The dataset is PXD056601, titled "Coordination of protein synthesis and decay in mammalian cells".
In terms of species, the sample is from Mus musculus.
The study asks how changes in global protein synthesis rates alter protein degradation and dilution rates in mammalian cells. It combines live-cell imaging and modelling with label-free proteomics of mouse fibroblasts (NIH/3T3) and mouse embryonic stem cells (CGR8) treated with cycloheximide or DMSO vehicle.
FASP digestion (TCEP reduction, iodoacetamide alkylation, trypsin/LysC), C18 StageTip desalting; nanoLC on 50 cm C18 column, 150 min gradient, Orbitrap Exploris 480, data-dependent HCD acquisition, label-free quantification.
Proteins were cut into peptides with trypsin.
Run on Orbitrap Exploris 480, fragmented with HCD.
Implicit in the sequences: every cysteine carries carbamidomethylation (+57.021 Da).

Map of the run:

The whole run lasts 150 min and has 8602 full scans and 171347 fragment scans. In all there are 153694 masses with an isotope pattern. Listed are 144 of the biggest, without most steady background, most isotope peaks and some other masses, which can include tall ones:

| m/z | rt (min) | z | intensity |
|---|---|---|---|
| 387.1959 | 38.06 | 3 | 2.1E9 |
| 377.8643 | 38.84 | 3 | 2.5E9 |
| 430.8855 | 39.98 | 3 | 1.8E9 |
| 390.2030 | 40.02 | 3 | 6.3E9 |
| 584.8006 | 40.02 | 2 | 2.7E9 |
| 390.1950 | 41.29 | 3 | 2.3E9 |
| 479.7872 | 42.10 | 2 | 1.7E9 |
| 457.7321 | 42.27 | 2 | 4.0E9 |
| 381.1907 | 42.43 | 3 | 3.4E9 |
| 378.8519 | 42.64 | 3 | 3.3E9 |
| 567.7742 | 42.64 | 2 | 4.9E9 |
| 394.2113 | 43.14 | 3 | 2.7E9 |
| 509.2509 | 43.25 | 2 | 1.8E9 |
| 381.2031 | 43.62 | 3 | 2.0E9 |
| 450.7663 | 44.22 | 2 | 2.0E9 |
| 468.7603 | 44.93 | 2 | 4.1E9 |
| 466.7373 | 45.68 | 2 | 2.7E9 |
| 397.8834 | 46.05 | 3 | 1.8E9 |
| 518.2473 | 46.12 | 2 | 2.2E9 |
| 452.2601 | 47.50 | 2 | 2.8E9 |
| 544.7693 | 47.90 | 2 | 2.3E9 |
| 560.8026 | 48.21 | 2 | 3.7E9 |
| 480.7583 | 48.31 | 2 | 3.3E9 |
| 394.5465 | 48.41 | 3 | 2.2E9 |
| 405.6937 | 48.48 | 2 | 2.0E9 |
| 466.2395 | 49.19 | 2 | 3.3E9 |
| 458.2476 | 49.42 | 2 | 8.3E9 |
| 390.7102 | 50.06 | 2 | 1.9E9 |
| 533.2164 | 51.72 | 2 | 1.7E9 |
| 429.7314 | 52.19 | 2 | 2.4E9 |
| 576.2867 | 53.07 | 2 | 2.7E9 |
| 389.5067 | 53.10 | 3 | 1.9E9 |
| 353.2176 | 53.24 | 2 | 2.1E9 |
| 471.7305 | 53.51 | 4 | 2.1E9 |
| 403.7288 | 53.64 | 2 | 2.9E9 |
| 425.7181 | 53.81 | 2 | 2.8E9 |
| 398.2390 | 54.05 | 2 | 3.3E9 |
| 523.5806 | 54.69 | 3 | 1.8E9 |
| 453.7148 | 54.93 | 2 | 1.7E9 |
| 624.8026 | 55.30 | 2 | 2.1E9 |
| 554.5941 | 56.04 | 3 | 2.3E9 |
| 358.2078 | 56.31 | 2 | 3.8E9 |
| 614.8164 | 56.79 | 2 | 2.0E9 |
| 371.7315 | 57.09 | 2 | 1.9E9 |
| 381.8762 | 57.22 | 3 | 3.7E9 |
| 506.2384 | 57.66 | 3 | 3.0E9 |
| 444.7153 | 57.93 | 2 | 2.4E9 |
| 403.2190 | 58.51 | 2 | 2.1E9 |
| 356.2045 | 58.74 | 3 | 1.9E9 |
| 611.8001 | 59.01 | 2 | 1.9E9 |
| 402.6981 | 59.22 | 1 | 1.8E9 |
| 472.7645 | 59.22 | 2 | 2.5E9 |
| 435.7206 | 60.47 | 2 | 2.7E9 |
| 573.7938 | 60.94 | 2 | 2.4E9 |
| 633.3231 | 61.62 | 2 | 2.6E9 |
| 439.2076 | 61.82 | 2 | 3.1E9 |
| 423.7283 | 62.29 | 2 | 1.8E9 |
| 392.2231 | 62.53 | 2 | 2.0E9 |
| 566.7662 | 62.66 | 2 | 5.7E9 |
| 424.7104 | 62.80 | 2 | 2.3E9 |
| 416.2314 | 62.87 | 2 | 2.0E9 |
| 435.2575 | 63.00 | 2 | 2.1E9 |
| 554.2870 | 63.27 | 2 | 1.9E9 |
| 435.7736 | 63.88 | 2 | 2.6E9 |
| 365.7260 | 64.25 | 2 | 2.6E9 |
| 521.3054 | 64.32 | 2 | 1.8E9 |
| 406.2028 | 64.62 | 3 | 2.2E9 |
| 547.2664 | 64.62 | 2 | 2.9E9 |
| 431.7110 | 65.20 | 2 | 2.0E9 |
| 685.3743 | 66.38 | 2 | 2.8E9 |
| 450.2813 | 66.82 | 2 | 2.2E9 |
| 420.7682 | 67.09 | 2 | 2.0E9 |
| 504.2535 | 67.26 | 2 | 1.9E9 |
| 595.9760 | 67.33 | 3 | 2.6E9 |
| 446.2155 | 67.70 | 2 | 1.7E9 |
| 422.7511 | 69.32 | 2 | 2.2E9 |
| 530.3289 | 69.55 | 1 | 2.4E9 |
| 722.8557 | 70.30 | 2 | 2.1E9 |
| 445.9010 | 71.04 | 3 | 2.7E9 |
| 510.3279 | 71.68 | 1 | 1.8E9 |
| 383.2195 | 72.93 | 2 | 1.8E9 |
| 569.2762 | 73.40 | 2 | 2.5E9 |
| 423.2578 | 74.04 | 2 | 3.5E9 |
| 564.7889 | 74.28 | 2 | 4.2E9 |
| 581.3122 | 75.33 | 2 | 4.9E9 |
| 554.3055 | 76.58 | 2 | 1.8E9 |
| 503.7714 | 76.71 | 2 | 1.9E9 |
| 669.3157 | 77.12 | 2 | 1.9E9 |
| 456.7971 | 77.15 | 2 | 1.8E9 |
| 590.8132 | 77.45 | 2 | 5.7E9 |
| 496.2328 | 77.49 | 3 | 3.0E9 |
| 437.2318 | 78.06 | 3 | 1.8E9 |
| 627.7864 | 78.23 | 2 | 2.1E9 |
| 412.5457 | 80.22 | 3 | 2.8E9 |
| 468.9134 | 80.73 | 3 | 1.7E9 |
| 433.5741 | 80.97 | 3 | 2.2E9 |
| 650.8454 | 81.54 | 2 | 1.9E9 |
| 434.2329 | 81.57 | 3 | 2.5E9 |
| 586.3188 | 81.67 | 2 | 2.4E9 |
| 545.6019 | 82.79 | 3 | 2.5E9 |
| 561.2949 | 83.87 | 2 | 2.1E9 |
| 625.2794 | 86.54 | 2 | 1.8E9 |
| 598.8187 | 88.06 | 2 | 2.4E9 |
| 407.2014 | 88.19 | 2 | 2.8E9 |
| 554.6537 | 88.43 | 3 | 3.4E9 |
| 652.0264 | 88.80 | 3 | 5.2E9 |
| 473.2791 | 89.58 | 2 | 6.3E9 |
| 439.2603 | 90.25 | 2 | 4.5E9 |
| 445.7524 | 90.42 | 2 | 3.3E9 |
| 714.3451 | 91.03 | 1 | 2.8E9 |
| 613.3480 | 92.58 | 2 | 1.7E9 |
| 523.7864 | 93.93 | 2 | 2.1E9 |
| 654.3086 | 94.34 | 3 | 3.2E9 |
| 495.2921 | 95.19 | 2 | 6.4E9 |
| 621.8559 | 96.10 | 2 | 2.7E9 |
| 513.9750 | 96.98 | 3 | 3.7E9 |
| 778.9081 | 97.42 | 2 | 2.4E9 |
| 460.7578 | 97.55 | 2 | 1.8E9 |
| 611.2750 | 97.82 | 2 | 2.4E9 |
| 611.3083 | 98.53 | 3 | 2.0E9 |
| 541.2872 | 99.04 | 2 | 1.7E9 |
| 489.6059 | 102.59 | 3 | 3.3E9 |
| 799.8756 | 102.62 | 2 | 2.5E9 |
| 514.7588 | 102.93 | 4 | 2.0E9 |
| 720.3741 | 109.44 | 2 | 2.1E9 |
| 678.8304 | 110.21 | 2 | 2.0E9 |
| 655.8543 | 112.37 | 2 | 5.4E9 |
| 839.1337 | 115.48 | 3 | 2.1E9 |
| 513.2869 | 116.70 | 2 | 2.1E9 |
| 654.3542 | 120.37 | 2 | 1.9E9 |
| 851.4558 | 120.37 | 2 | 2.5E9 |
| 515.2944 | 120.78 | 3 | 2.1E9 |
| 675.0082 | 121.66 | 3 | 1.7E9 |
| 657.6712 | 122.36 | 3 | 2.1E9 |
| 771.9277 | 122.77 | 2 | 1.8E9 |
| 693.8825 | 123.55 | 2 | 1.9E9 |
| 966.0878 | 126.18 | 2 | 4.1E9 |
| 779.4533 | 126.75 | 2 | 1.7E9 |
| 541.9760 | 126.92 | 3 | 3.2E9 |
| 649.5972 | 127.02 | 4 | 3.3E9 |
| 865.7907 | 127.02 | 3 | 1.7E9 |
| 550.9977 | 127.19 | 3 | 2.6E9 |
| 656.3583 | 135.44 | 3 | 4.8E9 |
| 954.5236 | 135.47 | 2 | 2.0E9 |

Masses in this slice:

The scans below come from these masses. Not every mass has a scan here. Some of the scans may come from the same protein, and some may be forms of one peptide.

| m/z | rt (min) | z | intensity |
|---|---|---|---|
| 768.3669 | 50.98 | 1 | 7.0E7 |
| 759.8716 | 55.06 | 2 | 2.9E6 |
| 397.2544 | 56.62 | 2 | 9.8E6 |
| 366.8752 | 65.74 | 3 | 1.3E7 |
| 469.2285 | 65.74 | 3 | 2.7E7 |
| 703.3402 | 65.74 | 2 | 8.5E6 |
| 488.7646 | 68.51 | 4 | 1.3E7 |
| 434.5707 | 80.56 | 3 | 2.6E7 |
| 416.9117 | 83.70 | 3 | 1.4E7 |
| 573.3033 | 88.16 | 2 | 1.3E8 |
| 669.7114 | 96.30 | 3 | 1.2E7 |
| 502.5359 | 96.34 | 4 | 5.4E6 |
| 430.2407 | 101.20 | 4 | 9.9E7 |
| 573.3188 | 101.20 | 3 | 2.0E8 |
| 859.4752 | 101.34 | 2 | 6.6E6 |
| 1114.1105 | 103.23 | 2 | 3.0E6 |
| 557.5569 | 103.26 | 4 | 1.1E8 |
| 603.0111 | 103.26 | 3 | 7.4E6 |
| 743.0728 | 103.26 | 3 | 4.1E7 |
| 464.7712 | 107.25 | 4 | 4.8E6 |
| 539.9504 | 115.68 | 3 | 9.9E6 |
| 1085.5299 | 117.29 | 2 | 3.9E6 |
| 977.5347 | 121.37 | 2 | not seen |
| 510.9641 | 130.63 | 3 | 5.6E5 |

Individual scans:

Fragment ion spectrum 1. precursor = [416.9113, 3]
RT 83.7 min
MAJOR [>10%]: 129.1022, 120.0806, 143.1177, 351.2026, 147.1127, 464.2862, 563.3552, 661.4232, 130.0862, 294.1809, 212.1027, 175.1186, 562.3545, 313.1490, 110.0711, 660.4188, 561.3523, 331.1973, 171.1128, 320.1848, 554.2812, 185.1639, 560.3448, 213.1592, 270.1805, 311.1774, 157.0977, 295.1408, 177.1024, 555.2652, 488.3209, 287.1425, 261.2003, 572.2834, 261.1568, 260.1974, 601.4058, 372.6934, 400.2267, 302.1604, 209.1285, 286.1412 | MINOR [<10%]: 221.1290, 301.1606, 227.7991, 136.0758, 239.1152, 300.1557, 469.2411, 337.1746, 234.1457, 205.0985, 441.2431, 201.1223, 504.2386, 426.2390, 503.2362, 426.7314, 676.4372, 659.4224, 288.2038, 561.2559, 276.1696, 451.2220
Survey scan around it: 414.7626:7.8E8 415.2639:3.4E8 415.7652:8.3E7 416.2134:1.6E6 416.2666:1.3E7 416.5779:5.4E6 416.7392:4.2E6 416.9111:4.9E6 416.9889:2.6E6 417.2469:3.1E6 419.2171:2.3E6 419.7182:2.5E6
Fragment ions: no ion series assigned
Top candidate: none found

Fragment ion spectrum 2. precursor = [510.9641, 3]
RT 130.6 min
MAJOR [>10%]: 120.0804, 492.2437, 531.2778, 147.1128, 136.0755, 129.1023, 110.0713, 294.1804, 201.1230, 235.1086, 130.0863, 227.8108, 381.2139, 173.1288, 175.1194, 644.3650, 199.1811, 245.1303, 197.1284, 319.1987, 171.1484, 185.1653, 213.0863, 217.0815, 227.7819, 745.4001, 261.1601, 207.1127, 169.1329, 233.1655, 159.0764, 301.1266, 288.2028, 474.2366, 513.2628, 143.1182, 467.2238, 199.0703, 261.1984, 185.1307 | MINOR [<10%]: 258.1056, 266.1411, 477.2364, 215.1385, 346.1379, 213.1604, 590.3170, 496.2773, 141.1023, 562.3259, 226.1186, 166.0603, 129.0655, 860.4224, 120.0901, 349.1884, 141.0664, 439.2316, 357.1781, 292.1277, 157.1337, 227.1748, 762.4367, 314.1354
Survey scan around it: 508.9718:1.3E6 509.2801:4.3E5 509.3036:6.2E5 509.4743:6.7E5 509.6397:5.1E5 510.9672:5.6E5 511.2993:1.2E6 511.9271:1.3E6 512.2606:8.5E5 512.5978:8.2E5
Fragment ions:
- Imm-F, 120.0804
- y1-H2O+, 129.1023
- y1-NH3+, 130.0863
- y1+, 147.1128
- y2-NH3+, 201.1230
- a2+, 233.1655
- b2+, 261.1601
- y5++, 266.1411
- internal PDT, 314.1354
- y3+, 319.1987
- b4+, 477.2364
- y5-H2O+, 513.2628
- y5+, 531.2778
- a5+, 562.3259
- b5+, 590.3170
- y6+, 644.3650
Top candidate: IFSELLALLPDTAK
Assignment confidence: 0.99
Alternatives: none close

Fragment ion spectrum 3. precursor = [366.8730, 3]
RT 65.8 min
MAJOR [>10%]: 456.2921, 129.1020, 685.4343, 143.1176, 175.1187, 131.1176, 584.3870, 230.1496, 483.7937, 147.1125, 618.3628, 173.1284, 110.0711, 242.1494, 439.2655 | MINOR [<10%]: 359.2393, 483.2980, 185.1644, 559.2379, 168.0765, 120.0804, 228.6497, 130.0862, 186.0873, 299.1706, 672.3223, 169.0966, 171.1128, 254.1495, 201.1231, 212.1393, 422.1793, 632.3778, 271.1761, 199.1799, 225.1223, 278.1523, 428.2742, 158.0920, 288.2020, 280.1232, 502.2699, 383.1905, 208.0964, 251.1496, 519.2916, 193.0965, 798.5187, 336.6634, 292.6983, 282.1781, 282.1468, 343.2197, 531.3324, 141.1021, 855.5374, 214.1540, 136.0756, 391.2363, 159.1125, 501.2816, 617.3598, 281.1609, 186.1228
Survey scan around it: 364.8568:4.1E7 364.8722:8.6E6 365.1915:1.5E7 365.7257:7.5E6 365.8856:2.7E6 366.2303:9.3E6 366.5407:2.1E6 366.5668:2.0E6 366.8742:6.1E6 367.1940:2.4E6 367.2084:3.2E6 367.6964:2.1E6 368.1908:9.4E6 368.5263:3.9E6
Fragment ions:
- Imm-H, 110.0711
- y1-NH3+, 158.0920
- y2++, 168.0765
- y1+, 175.1187
- a2+, 199.1799
- y4++, 280.1232
- y5++, 336.6634
- y3+, 422.1793
- y4+, 559.2379
- y5+, 672.3223
Top candidate: LISIIHSCR
Assignment confidence: 0.90
Alternatives: none close

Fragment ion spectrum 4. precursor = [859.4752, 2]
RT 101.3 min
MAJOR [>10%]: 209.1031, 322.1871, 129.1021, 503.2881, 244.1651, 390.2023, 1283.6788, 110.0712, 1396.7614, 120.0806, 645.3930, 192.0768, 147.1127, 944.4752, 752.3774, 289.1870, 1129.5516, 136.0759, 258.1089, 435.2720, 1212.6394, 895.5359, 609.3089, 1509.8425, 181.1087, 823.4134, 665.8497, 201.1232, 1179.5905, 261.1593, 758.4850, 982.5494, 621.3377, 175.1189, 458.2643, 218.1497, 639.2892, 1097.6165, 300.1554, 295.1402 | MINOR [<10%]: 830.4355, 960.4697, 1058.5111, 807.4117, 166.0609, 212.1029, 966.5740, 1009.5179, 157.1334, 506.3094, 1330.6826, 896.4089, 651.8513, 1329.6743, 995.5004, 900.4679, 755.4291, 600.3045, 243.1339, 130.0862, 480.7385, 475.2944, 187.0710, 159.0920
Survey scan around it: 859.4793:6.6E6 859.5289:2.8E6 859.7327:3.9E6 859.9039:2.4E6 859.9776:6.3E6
Fragment ions:
- Imm-H, 110.0712
- y1-H2O+, 129.1021
- y1-NH3+, 130.0862
- y1+, 147.1127
- a2+, 181.1087
- internal AD, 187.0710
- y2-NH3+, 201.1232
- b2+, 209.1031
- y2+, 218.1497
- y3+, 289.1870
- internal LAD, 300.1554
- b3+, 322.1871
- b4+, 435.2720
- b9++, 480.7385
- b5+, 506.3094
- b12-H2O++, 600.3045
- b12++, 609.3089
- b6+, 621.3377
- y7+, 645.3930
- b13++, 665.8497
- b7+, 752.3774
- y15++, 755.4291
- b8+, 823.4134
- y9+, 895.5359
- b9+, 960.4697
- y10+, 966.5740
- y11+, 1097.6165
- y12+, 1212.6394
- y13+, 1283.6788
- b13+, 1330.6826
- y14+, 1396.7614
- y15+, 1509.8425
Top candidate: AHLLADMAHISGLVAAK
Assignment confidence: 0.99
Alternatives: none close

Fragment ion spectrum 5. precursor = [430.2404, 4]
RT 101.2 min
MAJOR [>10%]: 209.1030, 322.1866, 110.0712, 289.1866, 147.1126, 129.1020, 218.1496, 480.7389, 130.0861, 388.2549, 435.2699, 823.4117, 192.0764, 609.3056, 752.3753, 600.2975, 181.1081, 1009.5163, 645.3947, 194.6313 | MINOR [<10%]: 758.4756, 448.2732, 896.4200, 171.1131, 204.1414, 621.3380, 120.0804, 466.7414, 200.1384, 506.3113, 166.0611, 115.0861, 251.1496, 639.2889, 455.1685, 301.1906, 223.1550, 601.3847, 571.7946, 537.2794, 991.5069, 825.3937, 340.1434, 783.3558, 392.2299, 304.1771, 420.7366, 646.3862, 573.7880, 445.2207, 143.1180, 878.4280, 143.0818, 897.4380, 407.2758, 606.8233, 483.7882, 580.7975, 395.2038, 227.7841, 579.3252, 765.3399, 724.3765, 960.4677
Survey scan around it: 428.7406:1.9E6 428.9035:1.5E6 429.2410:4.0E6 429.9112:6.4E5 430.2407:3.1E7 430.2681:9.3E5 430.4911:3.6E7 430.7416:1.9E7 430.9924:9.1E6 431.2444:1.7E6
The same neutral mass as scan 4, in a different charge state and at about the same time. Recurring here: scan 4's b8+, b9+, b9++, b12++, y1+, y2+, y3+ and y7+.
Fragment ions:
- Imm-H, 110.0712
- internal AA-CO, 115.0861
- y1-H2O+, 129.1020
- y1-NH3+, 130.0861
- internal AA, 143.0818
- internal GL-CO, 143.1180
- y1+, 147.1126
- internal GL, 171.1131
- a2+, 181.1081
- y4++, 194.6313
- y2-H2O+, 200.1384
- b2+, 209.1030
- y2+, 218.1496
- internal HL-CO, 223.1550
- internal HL, 251.1496
- y3+, 289.1866
- b3-H2O+, 304.1771
- b3+, 322.1866
- internal MAH, 340.1434
- y4+, 388.2549
- internal HISG, 395.2038
- a4+, 407.2758
- b4+, 435.2699
- y9++, 448.2732
- internal DMAH, 455.1685
- b9++, 480.7389
- y10++, 483.7882
- b5+, 506.3113
- b10++, 537.2794
- b11-H2O++, 571.7946
- b11++, 580.7975
- b12-H2O++, 600.2975
- y12++, 606.8233
- b12++, 609.3056
- b6+, 621.3380
- y7+, 645.3947
- a7+, 724.3765
- b7+, 752.3753
- y8+, 758.4756
- b8+, 823.4117
- b9+, 960.4677
Top candidate: AHLLADMAHISGLVAAK
Assignment confidence: 0.99
Alternatives: none close

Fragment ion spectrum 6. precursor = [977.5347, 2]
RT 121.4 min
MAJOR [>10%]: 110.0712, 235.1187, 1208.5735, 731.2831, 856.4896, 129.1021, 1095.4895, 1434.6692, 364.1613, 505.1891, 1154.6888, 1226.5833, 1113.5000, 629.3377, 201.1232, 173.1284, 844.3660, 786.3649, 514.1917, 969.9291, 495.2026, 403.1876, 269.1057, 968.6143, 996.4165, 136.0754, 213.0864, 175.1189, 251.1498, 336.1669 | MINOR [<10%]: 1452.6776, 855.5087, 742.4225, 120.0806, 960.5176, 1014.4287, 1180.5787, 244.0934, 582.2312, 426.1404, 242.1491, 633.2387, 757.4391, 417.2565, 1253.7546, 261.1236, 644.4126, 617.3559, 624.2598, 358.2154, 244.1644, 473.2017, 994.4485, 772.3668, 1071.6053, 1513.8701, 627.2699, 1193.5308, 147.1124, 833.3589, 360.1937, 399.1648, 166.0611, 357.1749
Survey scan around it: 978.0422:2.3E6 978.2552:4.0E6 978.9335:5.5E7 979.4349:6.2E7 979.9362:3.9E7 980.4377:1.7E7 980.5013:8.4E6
Fragment ions:
- Imm-Y, 136.0754
- y1+, 175.1189
- a2+, 201.1232
- y3+, 417.2565
- y5+, 629.3377
- y6+, 742.4225
- y13++, 757.4391
- y7+, 855.5087
- y10+, 1154.6888
- y11+, 1253.7546
- y13+, 1513.8701
Top candidate: DLPDPYVSVLLLPDKNR
Assignment confidence: 0.90
Alternatives: none close

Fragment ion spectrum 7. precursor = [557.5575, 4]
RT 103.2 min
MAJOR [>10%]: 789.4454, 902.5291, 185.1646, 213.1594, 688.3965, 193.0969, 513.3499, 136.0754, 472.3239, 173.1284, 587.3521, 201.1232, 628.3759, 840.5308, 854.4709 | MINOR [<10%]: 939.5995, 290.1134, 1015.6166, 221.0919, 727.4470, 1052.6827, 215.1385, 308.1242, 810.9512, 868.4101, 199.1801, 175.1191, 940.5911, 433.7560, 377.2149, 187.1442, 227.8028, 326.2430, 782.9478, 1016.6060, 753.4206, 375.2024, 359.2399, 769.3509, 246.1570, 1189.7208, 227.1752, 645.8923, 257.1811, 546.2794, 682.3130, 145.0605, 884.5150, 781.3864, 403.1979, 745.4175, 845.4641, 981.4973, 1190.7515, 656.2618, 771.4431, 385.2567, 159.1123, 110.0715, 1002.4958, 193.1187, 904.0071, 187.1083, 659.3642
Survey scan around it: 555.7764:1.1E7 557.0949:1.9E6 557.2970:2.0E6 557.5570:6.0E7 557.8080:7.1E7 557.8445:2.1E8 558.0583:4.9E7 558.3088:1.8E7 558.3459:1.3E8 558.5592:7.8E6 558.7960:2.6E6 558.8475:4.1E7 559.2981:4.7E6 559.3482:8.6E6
Fragment ions:
- Imm-H, 110.0715
- Imm-Y, 136.0754
- a2+, 193.0969
- b2+, 221.0919
- y4++, 257.1811
- b3-H2O+, 290.1134
- b3+, 308.1242
- b4-H2O+, 403.1979
- y4+, 513.3499
- y5+, 628.3759
- y11++, 645.8923
- y6+, 727.4470
- y13-NH3++, 745.4175
- y15++, 810.9512
- y7+, 840.5308
- y16-H2O++, 845.4641
- y16++, 854.4709
- y17++, 904.0071
- y8+, 939.5995
- y9+, 1052.6827
Top candidate: GYSLVSGGTDTHLVLVDLRPK
Assignment confidence: 0.99
Alternatives: none close
Another precursor seems to contribute: VLITTDLLAR, charge 2, m/z 557.84; its peaks: y1+ 175.1191, b2+ 213.1594, y2+ 246.1570, b3+ 326.2430, y3+ 359.2399, y4+ 472.3239, y5+ 587.3521, y6+ 688.3965, y7+ 789.4454, y8+ 902.5291, y9+ 1015.6166

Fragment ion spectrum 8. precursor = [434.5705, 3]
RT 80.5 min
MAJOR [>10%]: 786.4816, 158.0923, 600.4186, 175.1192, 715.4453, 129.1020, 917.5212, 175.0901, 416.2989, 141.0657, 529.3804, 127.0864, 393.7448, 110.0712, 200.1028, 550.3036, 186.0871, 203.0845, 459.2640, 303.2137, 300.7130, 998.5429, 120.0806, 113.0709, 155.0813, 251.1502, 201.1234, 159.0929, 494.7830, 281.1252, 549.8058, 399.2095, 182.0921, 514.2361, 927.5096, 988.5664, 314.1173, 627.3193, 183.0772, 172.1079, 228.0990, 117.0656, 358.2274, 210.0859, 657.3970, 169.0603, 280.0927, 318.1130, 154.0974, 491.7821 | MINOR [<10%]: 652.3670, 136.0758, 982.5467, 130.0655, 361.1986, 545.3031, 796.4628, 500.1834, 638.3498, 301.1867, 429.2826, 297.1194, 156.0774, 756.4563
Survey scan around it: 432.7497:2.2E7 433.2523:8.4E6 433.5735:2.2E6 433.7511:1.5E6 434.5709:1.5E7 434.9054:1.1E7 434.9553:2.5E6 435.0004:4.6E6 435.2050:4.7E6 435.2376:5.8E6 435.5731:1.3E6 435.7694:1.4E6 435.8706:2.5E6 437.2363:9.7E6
Fragment ions:
- a2+, 158.0923
- b2-NH3+, 169.0603
- internal AQ-CO, 172.1079
- internal AM-CO, 175.0901
- y1+, 175.1192
- b2+, 186.0871
- internal AQ, 200.1028
- internal AM, 203.0845
- b3-NH3+, 297.1194
- y5++, 300.7130
- y2+, 303.2137
- internal MAD, 318.1130
- y6++, 358.2274
- y7++, 393.7448
- y3+, 416.2989
- y8++, 459.2640
- y9++, 494.7830
- y4+, 529.3804
- y10-H2O++, 549.8058
- y10-NH3++, 550.3036
- y5+, 600.4186
- y6+, 715.4453
- y7+, 786.4816
- y8+, 917.5212
- y9+, 988.5664
Top candidate: NAQAMADALLKR
Assignment confidence: 0.99
Alternatives: none close
Another precursor seems to contribute: VEGEIKVPEVDIKGPK, charge 4, m/z 435.00; its peaks: y3+ 301.1867, y4+ 429.2826, y6+ 657.3970, y7+ 756.4563

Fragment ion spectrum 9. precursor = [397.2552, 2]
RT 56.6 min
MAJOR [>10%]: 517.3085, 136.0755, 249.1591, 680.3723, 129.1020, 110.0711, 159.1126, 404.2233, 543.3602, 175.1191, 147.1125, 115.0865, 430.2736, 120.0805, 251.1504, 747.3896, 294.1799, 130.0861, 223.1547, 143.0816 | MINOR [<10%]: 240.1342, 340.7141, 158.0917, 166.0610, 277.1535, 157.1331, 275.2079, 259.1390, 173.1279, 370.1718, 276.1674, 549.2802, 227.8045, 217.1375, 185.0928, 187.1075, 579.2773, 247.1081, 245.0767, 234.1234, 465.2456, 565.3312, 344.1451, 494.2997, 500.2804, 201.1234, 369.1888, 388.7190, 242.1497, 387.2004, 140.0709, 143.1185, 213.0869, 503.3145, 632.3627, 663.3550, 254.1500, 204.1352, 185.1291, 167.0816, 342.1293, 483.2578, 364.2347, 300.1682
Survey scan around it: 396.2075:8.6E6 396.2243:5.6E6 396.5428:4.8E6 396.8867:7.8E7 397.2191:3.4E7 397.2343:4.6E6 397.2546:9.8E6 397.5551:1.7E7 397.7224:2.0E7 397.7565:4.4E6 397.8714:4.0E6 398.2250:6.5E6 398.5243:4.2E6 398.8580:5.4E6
Fragment ions:
- Imm-H, 110.0711
- y1-NH3+, 158.0917
- y1+, 175.1191
- a2+, 223.1547
- b2+, 251.1504
- y3-NH3+, 300.1682
- y6++, 340.7141
- b3+, 364.2347
- y4+, 430.2736
- y5+, 543.3602
Top candidate: IHLLAAR
Assignment confidence: 0.35
Alternatives: none close

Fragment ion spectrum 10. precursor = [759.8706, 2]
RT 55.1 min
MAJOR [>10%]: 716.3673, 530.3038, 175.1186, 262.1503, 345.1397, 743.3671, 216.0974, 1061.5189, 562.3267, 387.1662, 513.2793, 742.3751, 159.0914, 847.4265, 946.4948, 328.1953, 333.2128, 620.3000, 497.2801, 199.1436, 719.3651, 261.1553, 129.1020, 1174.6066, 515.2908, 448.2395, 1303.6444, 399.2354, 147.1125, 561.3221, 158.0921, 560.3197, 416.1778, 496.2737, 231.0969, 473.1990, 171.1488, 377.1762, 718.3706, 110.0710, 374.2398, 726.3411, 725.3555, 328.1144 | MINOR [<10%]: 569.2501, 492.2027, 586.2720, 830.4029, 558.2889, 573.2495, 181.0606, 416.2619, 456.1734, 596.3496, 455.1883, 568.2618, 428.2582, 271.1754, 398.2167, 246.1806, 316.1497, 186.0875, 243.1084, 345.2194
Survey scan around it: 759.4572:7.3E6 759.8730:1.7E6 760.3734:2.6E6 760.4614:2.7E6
Fragment ions:
- y1-NH3+, 158.0921
- y1+, 175.1186
- b2+, 216.0974
- y2+, 262.1503
- b3-NH3+, 328.1144
- b3+, 345.1397
- y3+, 377.1762
- y4+, 492.2027
- b5+, 573.2495
- y5+, 620.3000
- y6+, 719.3651
- y7-NH3+, 830.4029
- y7+, 847.4265
- y8+, 946.4948
- y9+, 1061.5189
- y10+, 1174.6066
- y11+, 1303.6444
Top candidate: SQELDVQVKDDSR
Assignment confidence: 0.99
Alternatives: none close

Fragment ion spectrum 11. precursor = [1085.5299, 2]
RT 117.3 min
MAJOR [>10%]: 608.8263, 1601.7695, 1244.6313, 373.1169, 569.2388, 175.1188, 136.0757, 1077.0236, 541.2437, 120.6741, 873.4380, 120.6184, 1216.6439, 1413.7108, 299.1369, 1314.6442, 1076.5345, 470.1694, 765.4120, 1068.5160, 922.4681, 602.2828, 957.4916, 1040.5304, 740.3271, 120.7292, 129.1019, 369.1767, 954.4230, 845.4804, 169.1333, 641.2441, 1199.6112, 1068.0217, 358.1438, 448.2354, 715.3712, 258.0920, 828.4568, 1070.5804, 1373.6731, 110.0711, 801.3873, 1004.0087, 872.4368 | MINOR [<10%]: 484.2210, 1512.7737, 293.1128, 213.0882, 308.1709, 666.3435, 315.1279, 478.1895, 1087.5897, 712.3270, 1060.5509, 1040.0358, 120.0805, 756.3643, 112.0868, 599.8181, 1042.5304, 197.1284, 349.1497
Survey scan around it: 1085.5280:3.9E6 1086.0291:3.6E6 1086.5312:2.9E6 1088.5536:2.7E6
Fragment ions:
- Imm-R-NH3, 112.0868
- Imm-Y, 136.0757
- y1+, 175.1188
- a2+, 299.1369
- internal GGAE, 315.1279
- internal YGGA, 349.1497
- y9-H2O++, 599.8181
- y4-NH3+, 602.2828
- y9++, 608.8263
- b6+, 641.2441
- y10++, 666.3435
- a7+, 712.3270
- y5-NH3+, 715.3712
- b7+, 740.3271
- y12++, 765.4120
- y6-NH3+, 828.4568
- y6+, 845.4804
- y16++, 922.4681
- b9+, 954.4230
- y7-NH3+, 957.4916
- y17++, 1004.0087
- y8-NH3+, 1070.5804
- prec-H2O++, 1076.5345
- prec-NH3++, 1077.0236
- y8+, 1087.5897
- y9-NH3+, 1199.6112
- y9+, 1216.6439
- y10-NH3+, 1314.6442
- y11-NH3+, 1413.7108
- y12-NH3+, 1512.7737
Top candidate: YYGGAEVVDEIELLCQRR
Assignment confidence: 0.99
Alternatives: none close

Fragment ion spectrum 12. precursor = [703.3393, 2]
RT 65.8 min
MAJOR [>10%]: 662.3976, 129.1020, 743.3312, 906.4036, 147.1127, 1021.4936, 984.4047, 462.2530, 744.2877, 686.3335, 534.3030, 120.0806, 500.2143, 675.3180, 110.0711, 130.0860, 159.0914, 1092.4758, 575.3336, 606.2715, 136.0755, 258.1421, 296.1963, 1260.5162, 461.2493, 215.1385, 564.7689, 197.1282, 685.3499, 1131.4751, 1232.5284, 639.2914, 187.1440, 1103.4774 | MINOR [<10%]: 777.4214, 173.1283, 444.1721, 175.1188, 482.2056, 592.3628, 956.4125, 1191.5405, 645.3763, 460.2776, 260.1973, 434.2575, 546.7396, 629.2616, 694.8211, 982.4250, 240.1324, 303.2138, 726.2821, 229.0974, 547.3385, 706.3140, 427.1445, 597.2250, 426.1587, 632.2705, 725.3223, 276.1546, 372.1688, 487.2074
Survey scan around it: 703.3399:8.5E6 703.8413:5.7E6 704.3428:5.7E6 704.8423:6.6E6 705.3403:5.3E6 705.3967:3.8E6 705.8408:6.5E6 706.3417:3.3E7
Fragment ions:
- Imm-H, 110.0711
- y1-H2O+, 129.1020
- y1-NH3+, 130.0860
- Imm-Y, 136.0755
- y1+, 147.1127
- Imm-W, 159.0914
- a2+, 187.1440
- b2-H2O+, 197.1282
- b2+, 215.1385
- y2-NH3+, 258.1421
- b3-H2O+, 296.1963
- y6++, 372.1688
- internal WYH, 487.2074
- y8++, 546.7396
- y5+, 606.2715
- prec-NH3++, 694.8211
- y6-H2O+, 725.3223
- y6+, 743.3312
- y8+, 1092.4758
- y9+, 1191.5405
Top candidate: LTVWYHSDEQK
Assignment confidence: 0.99
Alternatives: none close
Another precursor seems to contribute: YDGFRESEFEK, charge 2, m/z 703.81; its peaks: y2+ 276.1546, b5+ 639.2914, b8+ 984.4047, b9+ 1131.4751, b10+ 1260.5162

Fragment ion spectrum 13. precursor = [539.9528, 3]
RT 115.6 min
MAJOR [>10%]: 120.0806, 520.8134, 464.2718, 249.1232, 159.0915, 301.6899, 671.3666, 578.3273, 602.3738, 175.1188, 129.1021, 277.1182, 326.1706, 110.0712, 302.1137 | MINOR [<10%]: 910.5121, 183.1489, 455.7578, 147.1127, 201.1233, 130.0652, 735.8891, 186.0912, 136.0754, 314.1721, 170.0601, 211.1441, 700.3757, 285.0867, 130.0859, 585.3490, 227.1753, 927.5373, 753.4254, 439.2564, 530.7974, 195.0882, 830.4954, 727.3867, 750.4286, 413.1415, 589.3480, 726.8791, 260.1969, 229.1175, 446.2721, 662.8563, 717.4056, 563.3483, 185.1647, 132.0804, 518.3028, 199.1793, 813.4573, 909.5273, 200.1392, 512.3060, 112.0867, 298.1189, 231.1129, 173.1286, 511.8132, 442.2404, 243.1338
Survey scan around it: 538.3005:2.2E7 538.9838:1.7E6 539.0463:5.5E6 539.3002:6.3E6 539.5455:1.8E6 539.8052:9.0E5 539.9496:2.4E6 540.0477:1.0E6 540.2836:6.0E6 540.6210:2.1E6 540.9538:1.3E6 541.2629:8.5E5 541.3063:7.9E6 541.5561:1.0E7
Fragment ions:
- Imm-R-NH3, 112.0867
- Imm-F, 120.0806
- Imm-W, 159.0915
- y1+, 175.1188
- internal LP-CO, 183.1489
- internal DL-CO, 201.1233
- internal LP, 211.1441
- internal DL, 229.1175
- a2+, 249.1232
- b2+, 277.1182
- y5++, 301.6899
- internal WD, 302.1137
- internal DLP, 326.1706
- internal DLPL, 439.2564
- y8-NH3++, 455.7578
- y8++, 464.2718
- y9-H2O++, 511.8132
- y9-NH3++, 512.3060
- y9++, 520.8134
- y10++, 578.3273
- y5-NH3+, 585.3490
- y5+, 602.3738
- y11-NH3++, 662.8563
- y11++, 671.3666
- y6-NH3+, 700.3757
- y6+, 717.4056
- y12-H2O++, 726.8791
- y12-H2O++ 13C, 727.3867
- y12++, 735.8891
- y7-NH3+, 813.4573
- y8-H2O+, 909.5273
- y8-NH3+, 910.5121
- y8+, 927.5373
Top candidate: FEWDLPLDGTLRR
Assignment confidence: 0.99
Alternatives: none close

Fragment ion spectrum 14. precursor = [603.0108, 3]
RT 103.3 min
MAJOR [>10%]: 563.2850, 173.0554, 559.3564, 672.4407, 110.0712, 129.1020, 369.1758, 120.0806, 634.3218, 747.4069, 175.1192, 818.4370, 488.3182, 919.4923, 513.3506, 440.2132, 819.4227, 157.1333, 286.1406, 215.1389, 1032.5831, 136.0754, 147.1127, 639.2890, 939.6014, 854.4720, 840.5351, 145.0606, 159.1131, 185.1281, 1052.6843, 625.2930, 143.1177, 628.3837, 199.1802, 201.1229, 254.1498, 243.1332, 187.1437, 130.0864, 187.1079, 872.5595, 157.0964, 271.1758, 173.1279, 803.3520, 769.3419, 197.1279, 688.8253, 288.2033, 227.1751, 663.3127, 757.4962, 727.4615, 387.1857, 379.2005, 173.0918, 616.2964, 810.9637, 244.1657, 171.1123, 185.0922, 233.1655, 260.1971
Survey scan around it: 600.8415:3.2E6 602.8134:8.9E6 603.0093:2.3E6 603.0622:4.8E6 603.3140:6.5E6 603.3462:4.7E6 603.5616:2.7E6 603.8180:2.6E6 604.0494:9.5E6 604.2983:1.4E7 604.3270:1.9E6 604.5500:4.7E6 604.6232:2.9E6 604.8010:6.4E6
Compared with scan 7, this peptide measures about 420.19 Da lighter. The two peak together, so the shorter may have broken off the longer in the ion source. Shared peaks include scan 7's y4+, y5+, y7+, y8+, y9+, y15++ and y16++.
Fragment ions:
- Imm-H, 110.0712
- y1-H2O+, 129.1020
- y1-NH3+, 130.0864
- y1+, 147.1127
- a2+, 159.1131
- b2+, 187.1079
- y2+, 244.1657
- y4+, 513.3506
- y5+, 628.3837
- y15++, 810.9637
- y7+, 840.5351
- y16++, 854.4720
- y8+, 939.6014
- y9+, 1052.6843
Top candidate: VSGGTDTHLVLVDLRPK
Assignment confidence: 0.99
Alternatives: none close

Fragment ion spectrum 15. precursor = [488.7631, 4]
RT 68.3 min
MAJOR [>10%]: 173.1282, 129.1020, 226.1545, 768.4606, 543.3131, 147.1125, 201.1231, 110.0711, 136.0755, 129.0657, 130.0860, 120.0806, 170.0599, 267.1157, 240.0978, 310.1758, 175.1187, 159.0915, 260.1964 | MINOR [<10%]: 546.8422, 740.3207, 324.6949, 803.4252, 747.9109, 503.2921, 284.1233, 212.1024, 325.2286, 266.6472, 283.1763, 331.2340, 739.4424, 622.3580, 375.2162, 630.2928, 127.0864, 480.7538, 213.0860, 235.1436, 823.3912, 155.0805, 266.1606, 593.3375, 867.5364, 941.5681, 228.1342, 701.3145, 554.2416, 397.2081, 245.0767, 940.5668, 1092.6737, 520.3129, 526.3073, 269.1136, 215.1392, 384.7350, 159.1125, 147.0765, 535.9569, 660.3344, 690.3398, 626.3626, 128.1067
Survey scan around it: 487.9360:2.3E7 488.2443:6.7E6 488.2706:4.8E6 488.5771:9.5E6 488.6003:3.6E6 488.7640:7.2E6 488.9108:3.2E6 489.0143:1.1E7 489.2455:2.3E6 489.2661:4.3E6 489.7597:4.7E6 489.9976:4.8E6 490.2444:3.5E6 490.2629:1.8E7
Fragment ions:
- y1-H2O+, 129.1020
- y1-NH3+, 130.0860
- y1+, 147.1125
- a2+, 173.1282
- b2+, 201.1231
- y2+, 260.1964
- internal PDA, 284.1233
- y3+, 331.2340
- y7++, 384.7350
- internal PDAL, 397.2081
- y5+, 543.3131
- y10++, 546.8422
- internal PKPDAL, 622.3580
- y14++, 747.9109
- y7+, 768.4606
- y15-NH3++, 803.4252
- y8+, 867.5364
- y10+, 1092.6737
Top candidate: SLEQGDETPKVPKPDALK
Assignment confidence: 0.99
Alternatives: none close

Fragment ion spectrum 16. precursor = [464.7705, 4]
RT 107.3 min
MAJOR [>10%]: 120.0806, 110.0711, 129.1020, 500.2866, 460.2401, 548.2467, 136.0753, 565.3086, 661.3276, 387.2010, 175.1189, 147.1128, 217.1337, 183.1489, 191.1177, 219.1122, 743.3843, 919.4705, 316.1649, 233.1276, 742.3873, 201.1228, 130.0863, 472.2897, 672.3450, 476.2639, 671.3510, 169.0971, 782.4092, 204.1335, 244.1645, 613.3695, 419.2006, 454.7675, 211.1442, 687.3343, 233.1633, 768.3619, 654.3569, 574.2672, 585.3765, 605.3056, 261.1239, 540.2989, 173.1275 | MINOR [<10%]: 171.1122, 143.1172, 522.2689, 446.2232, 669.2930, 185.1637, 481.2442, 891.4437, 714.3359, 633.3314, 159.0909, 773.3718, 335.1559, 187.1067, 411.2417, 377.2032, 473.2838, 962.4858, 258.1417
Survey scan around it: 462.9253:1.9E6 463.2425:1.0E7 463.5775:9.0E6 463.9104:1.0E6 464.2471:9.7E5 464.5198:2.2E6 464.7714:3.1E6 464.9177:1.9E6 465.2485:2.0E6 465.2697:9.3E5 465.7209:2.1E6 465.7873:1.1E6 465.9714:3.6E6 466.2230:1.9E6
Fragment ions:
- Imm-H, 110.0711
- Imm-F, 120.0806
- y1-H2O+, 129.1020
- y1-NH3+, 130.0863
- y1+, 147.1128
- a2+, 183.1489
- b2+, 211.1442
- y2-H2O+, 258.1417
- internal PAF, 316.1649
- internal PAFA, 387.2010
- b4-H2O+, 411.2417
- y7++, 460.2401
- a5+, 472.2897
- internal PIHQ, 476.2639
- b5+, 500.2866
- y9++, 565.3086
- a6+, 585.3765
- b6+, 613.3695
- y5+, 654.3569
- y6+, 782.4092
- y7+, 919.4705
Top candidate: LPAFALIPIHQLQHEK as its M+1 isotope
Assignment confidence: 0.99
Alternatives: none close

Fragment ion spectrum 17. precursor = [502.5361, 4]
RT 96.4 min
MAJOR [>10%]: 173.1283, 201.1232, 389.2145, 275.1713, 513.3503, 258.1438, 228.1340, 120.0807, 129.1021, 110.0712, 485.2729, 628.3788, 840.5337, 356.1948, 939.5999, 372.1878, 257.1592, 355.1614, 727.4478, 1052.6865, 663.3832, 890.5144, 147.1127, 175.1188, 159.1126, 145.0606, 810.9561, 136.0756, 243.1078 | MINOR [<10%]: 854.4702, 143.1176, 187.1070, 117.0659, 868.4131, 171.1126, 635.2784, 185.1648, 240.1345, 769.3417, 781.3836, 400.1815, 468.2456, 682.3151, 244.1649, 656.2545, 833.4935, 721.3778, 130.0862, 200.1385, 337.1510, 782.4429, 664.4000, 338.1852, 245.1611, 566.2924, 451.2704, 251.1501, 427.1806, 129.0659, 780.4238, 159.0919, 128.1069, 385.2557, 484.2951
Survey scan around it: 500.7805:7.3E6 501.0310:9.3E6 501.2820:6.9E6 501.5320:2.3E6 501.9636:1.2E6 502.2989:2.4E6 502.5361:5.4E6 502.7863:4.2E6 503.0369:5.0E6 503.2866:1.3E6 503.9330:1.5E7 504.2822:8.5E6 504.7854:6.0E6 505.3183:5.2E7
Relative to scan 14, this peptide measures about 200.10 Da heavier. Recurring here: scan 14's y2+, y4+, y5+, y7+, y8+, y9+, y15++ and y16++.
Fragment ions:
- Imm-H, 110.0712
- y1-H2O+, 129.1021
- y1-NH3+, 130.0862
- y1+, 147.1127
- a2+, 173.1283
- b2+, 201.1232
- y2+, 244.1649
- y4+, 513.3503
- y5+, 628.3788
- y6+, 727.4478
- y14++, 782.4429
- y15++, 810.9561
- y7+, 840.5337
- y16++, 854.4702
- y8+, 939.5999
- y9+, 1052.6865
Top candidate: SLVSGGTDTHLVLVDLRPK
Assignment confidence: 0.99
Alternatives: none close

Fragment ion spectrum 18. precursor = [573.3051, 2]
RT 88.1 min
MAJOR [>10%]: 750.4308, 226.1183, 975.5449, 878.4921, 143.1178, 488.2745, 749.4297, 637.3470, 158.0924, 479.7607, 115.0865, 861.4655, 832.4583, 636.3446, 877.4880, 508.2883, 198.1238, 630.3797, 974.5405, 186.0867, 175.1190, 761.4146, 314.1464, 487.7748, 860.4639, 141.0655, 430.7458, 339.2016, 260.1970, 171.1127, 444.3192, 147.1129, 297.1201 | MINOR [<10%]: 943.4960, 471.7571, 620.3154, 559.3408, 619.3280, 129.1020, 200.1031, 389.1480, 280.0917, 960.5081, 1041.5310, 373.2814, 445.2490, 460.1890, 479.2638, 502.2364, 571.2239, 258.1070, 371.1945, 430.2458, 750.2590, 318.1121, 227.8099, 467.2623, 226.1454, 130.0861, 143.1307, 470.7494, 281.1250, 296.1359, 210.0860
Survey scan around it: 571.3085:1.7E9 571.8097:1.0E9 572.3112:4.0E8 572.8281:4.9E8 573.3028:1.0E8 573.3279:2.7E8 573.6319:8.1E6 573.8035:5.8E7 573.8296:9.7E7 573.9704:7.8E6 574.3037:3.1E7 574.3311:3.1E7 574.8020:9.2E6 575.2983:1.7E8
Against scan 8, this peptide measures about 156.09 Da lighter. Shared peaks include that scan's b2+. Shifted by that mass: scan 8's y3+ to 260.1970 (y2+ here), y4+ to 373.2814 (y3+ here), y5+ to 444.3192 (y4+ here), y6+ to 559.3408 (y5+ here), y7+ to 630.3797 (y6+ here).
Fragment ions:
- y1-H2O+, 129.1020
- y1-NH3+, 130.0861
- y1+, 147.1129
- a2+, 158.0924
- b2+, 186.0867
- y2+, 260.1970
- b3-H2O+, 296.1359
- b3-NH3+, 297.1201
- b3+, 314.1464
- y3+, 373.2814
- y4+, 444.3192
- y9-H2O++, 471.7571
- y5+, 559.3408
- y6+, 630.3797
- y7+, 761.4146
- y8+, 832.4583
- y9-NH3+, 943.4960
- y9+, 960.5081
Top candidate: NAQAMADALLK
Assignment confidence: 0.99
Alternatives: none close

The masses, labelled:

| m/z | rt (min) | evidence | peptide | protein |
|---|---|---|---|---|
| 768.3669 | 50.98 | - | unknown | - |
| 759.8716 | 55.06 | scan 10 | SQELDVQVKDDSR | Esyt1 |
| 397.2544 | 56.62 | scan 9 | IHLLAAR (only a guess) | Esyt1, if the peptide is right |
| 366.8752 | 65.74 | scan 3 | LISIIHSCR | Esyt1 |
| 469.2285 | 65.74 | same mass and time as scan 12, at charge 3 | LTVWYHSDEQK | Esyt1 |
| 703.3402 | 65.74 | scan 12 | LTVWYHSDEQK | Esyt1 |
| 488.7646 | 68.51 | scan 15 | SLEQGDETPKVPKPDALK | Prrc2a |
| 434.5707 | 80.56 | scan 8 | NAQAMADALLKR | Shmt2 |
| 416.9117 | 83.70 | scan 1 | unknown | - |
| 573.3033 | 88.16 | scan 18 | NAQAMADALLK | Shmt2 |
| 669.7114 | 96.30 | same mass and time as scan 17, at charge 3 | SLVSGGTDTHLVLVDLRPK | Shmt2 |
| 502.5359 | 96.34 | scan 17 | SLVSGGTDTHLVLVDLRPK | Shmt2 |
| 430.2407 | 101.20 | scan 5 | AHLLADMAHISGLVAAK | Shmt2 |
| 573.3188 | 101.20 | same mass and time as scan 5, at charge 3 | AHLLADMAHISGLVAAK | Shmt2 |
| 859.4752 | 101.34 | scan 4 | AHLLADMAHISGLVAAK | Shmt2 |
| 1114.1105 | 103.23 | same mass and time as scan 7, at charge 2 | GYSLVSGGTDTHLVLVDLRPK | Shmt2 |
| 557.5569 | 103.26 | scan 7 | GYSLVSGGTDTHLVLVDLRPK | Shmt2 |
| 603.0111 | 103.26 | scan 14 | VSGGTDTHLVLVDLRPK | Shmt2 |
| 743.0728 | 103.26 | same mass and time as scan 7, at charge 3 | GYSLVSGGTDTHLVLVDLRPK | Shmt2 |
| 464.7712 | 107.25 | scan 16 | LPAFALIPIHQLQHEK as its M+1 isotope | Znf598 |
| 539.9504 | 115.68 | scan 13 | FEWDLPLDGTLRR | Esyt1 |
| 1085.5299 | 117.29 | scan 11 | YYGGAEVVDEIELLCQRR | Shmt2 |
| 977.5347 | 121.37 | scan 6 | DLPDPYVSVLLLPDKNR | Esyt1 |
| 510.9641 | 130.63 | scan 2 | IFSELLALLPDTAK | Znf598 |

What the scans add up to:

- Scans 2 and 16: 2 peptides of E3 ubiquitin-protein ligase ZNF598 (Znf598, Q80YR4). These scans cover residues 79-94 and 814-827 of its 908 residues.
- Scans 3, 6, 10, 12 and 13: 5 peptides of Extended synaptotagmin-1 (Esyt1, Q3U7R1). These scans cover residues 528-540, 965-984, 992-1008 and 1029-1041 of its 1092 residues. Scan 9 may belong here too.
- Scans 4, 5, 7, 8, 11, 14, 17 and 18: 7 peptides of Serine hydroxymethyltransferase, mitochondrial (Shmt2, Q9CZN7). These scans cover residues 105-122, 246-262 and 357-389 of its 504 residues.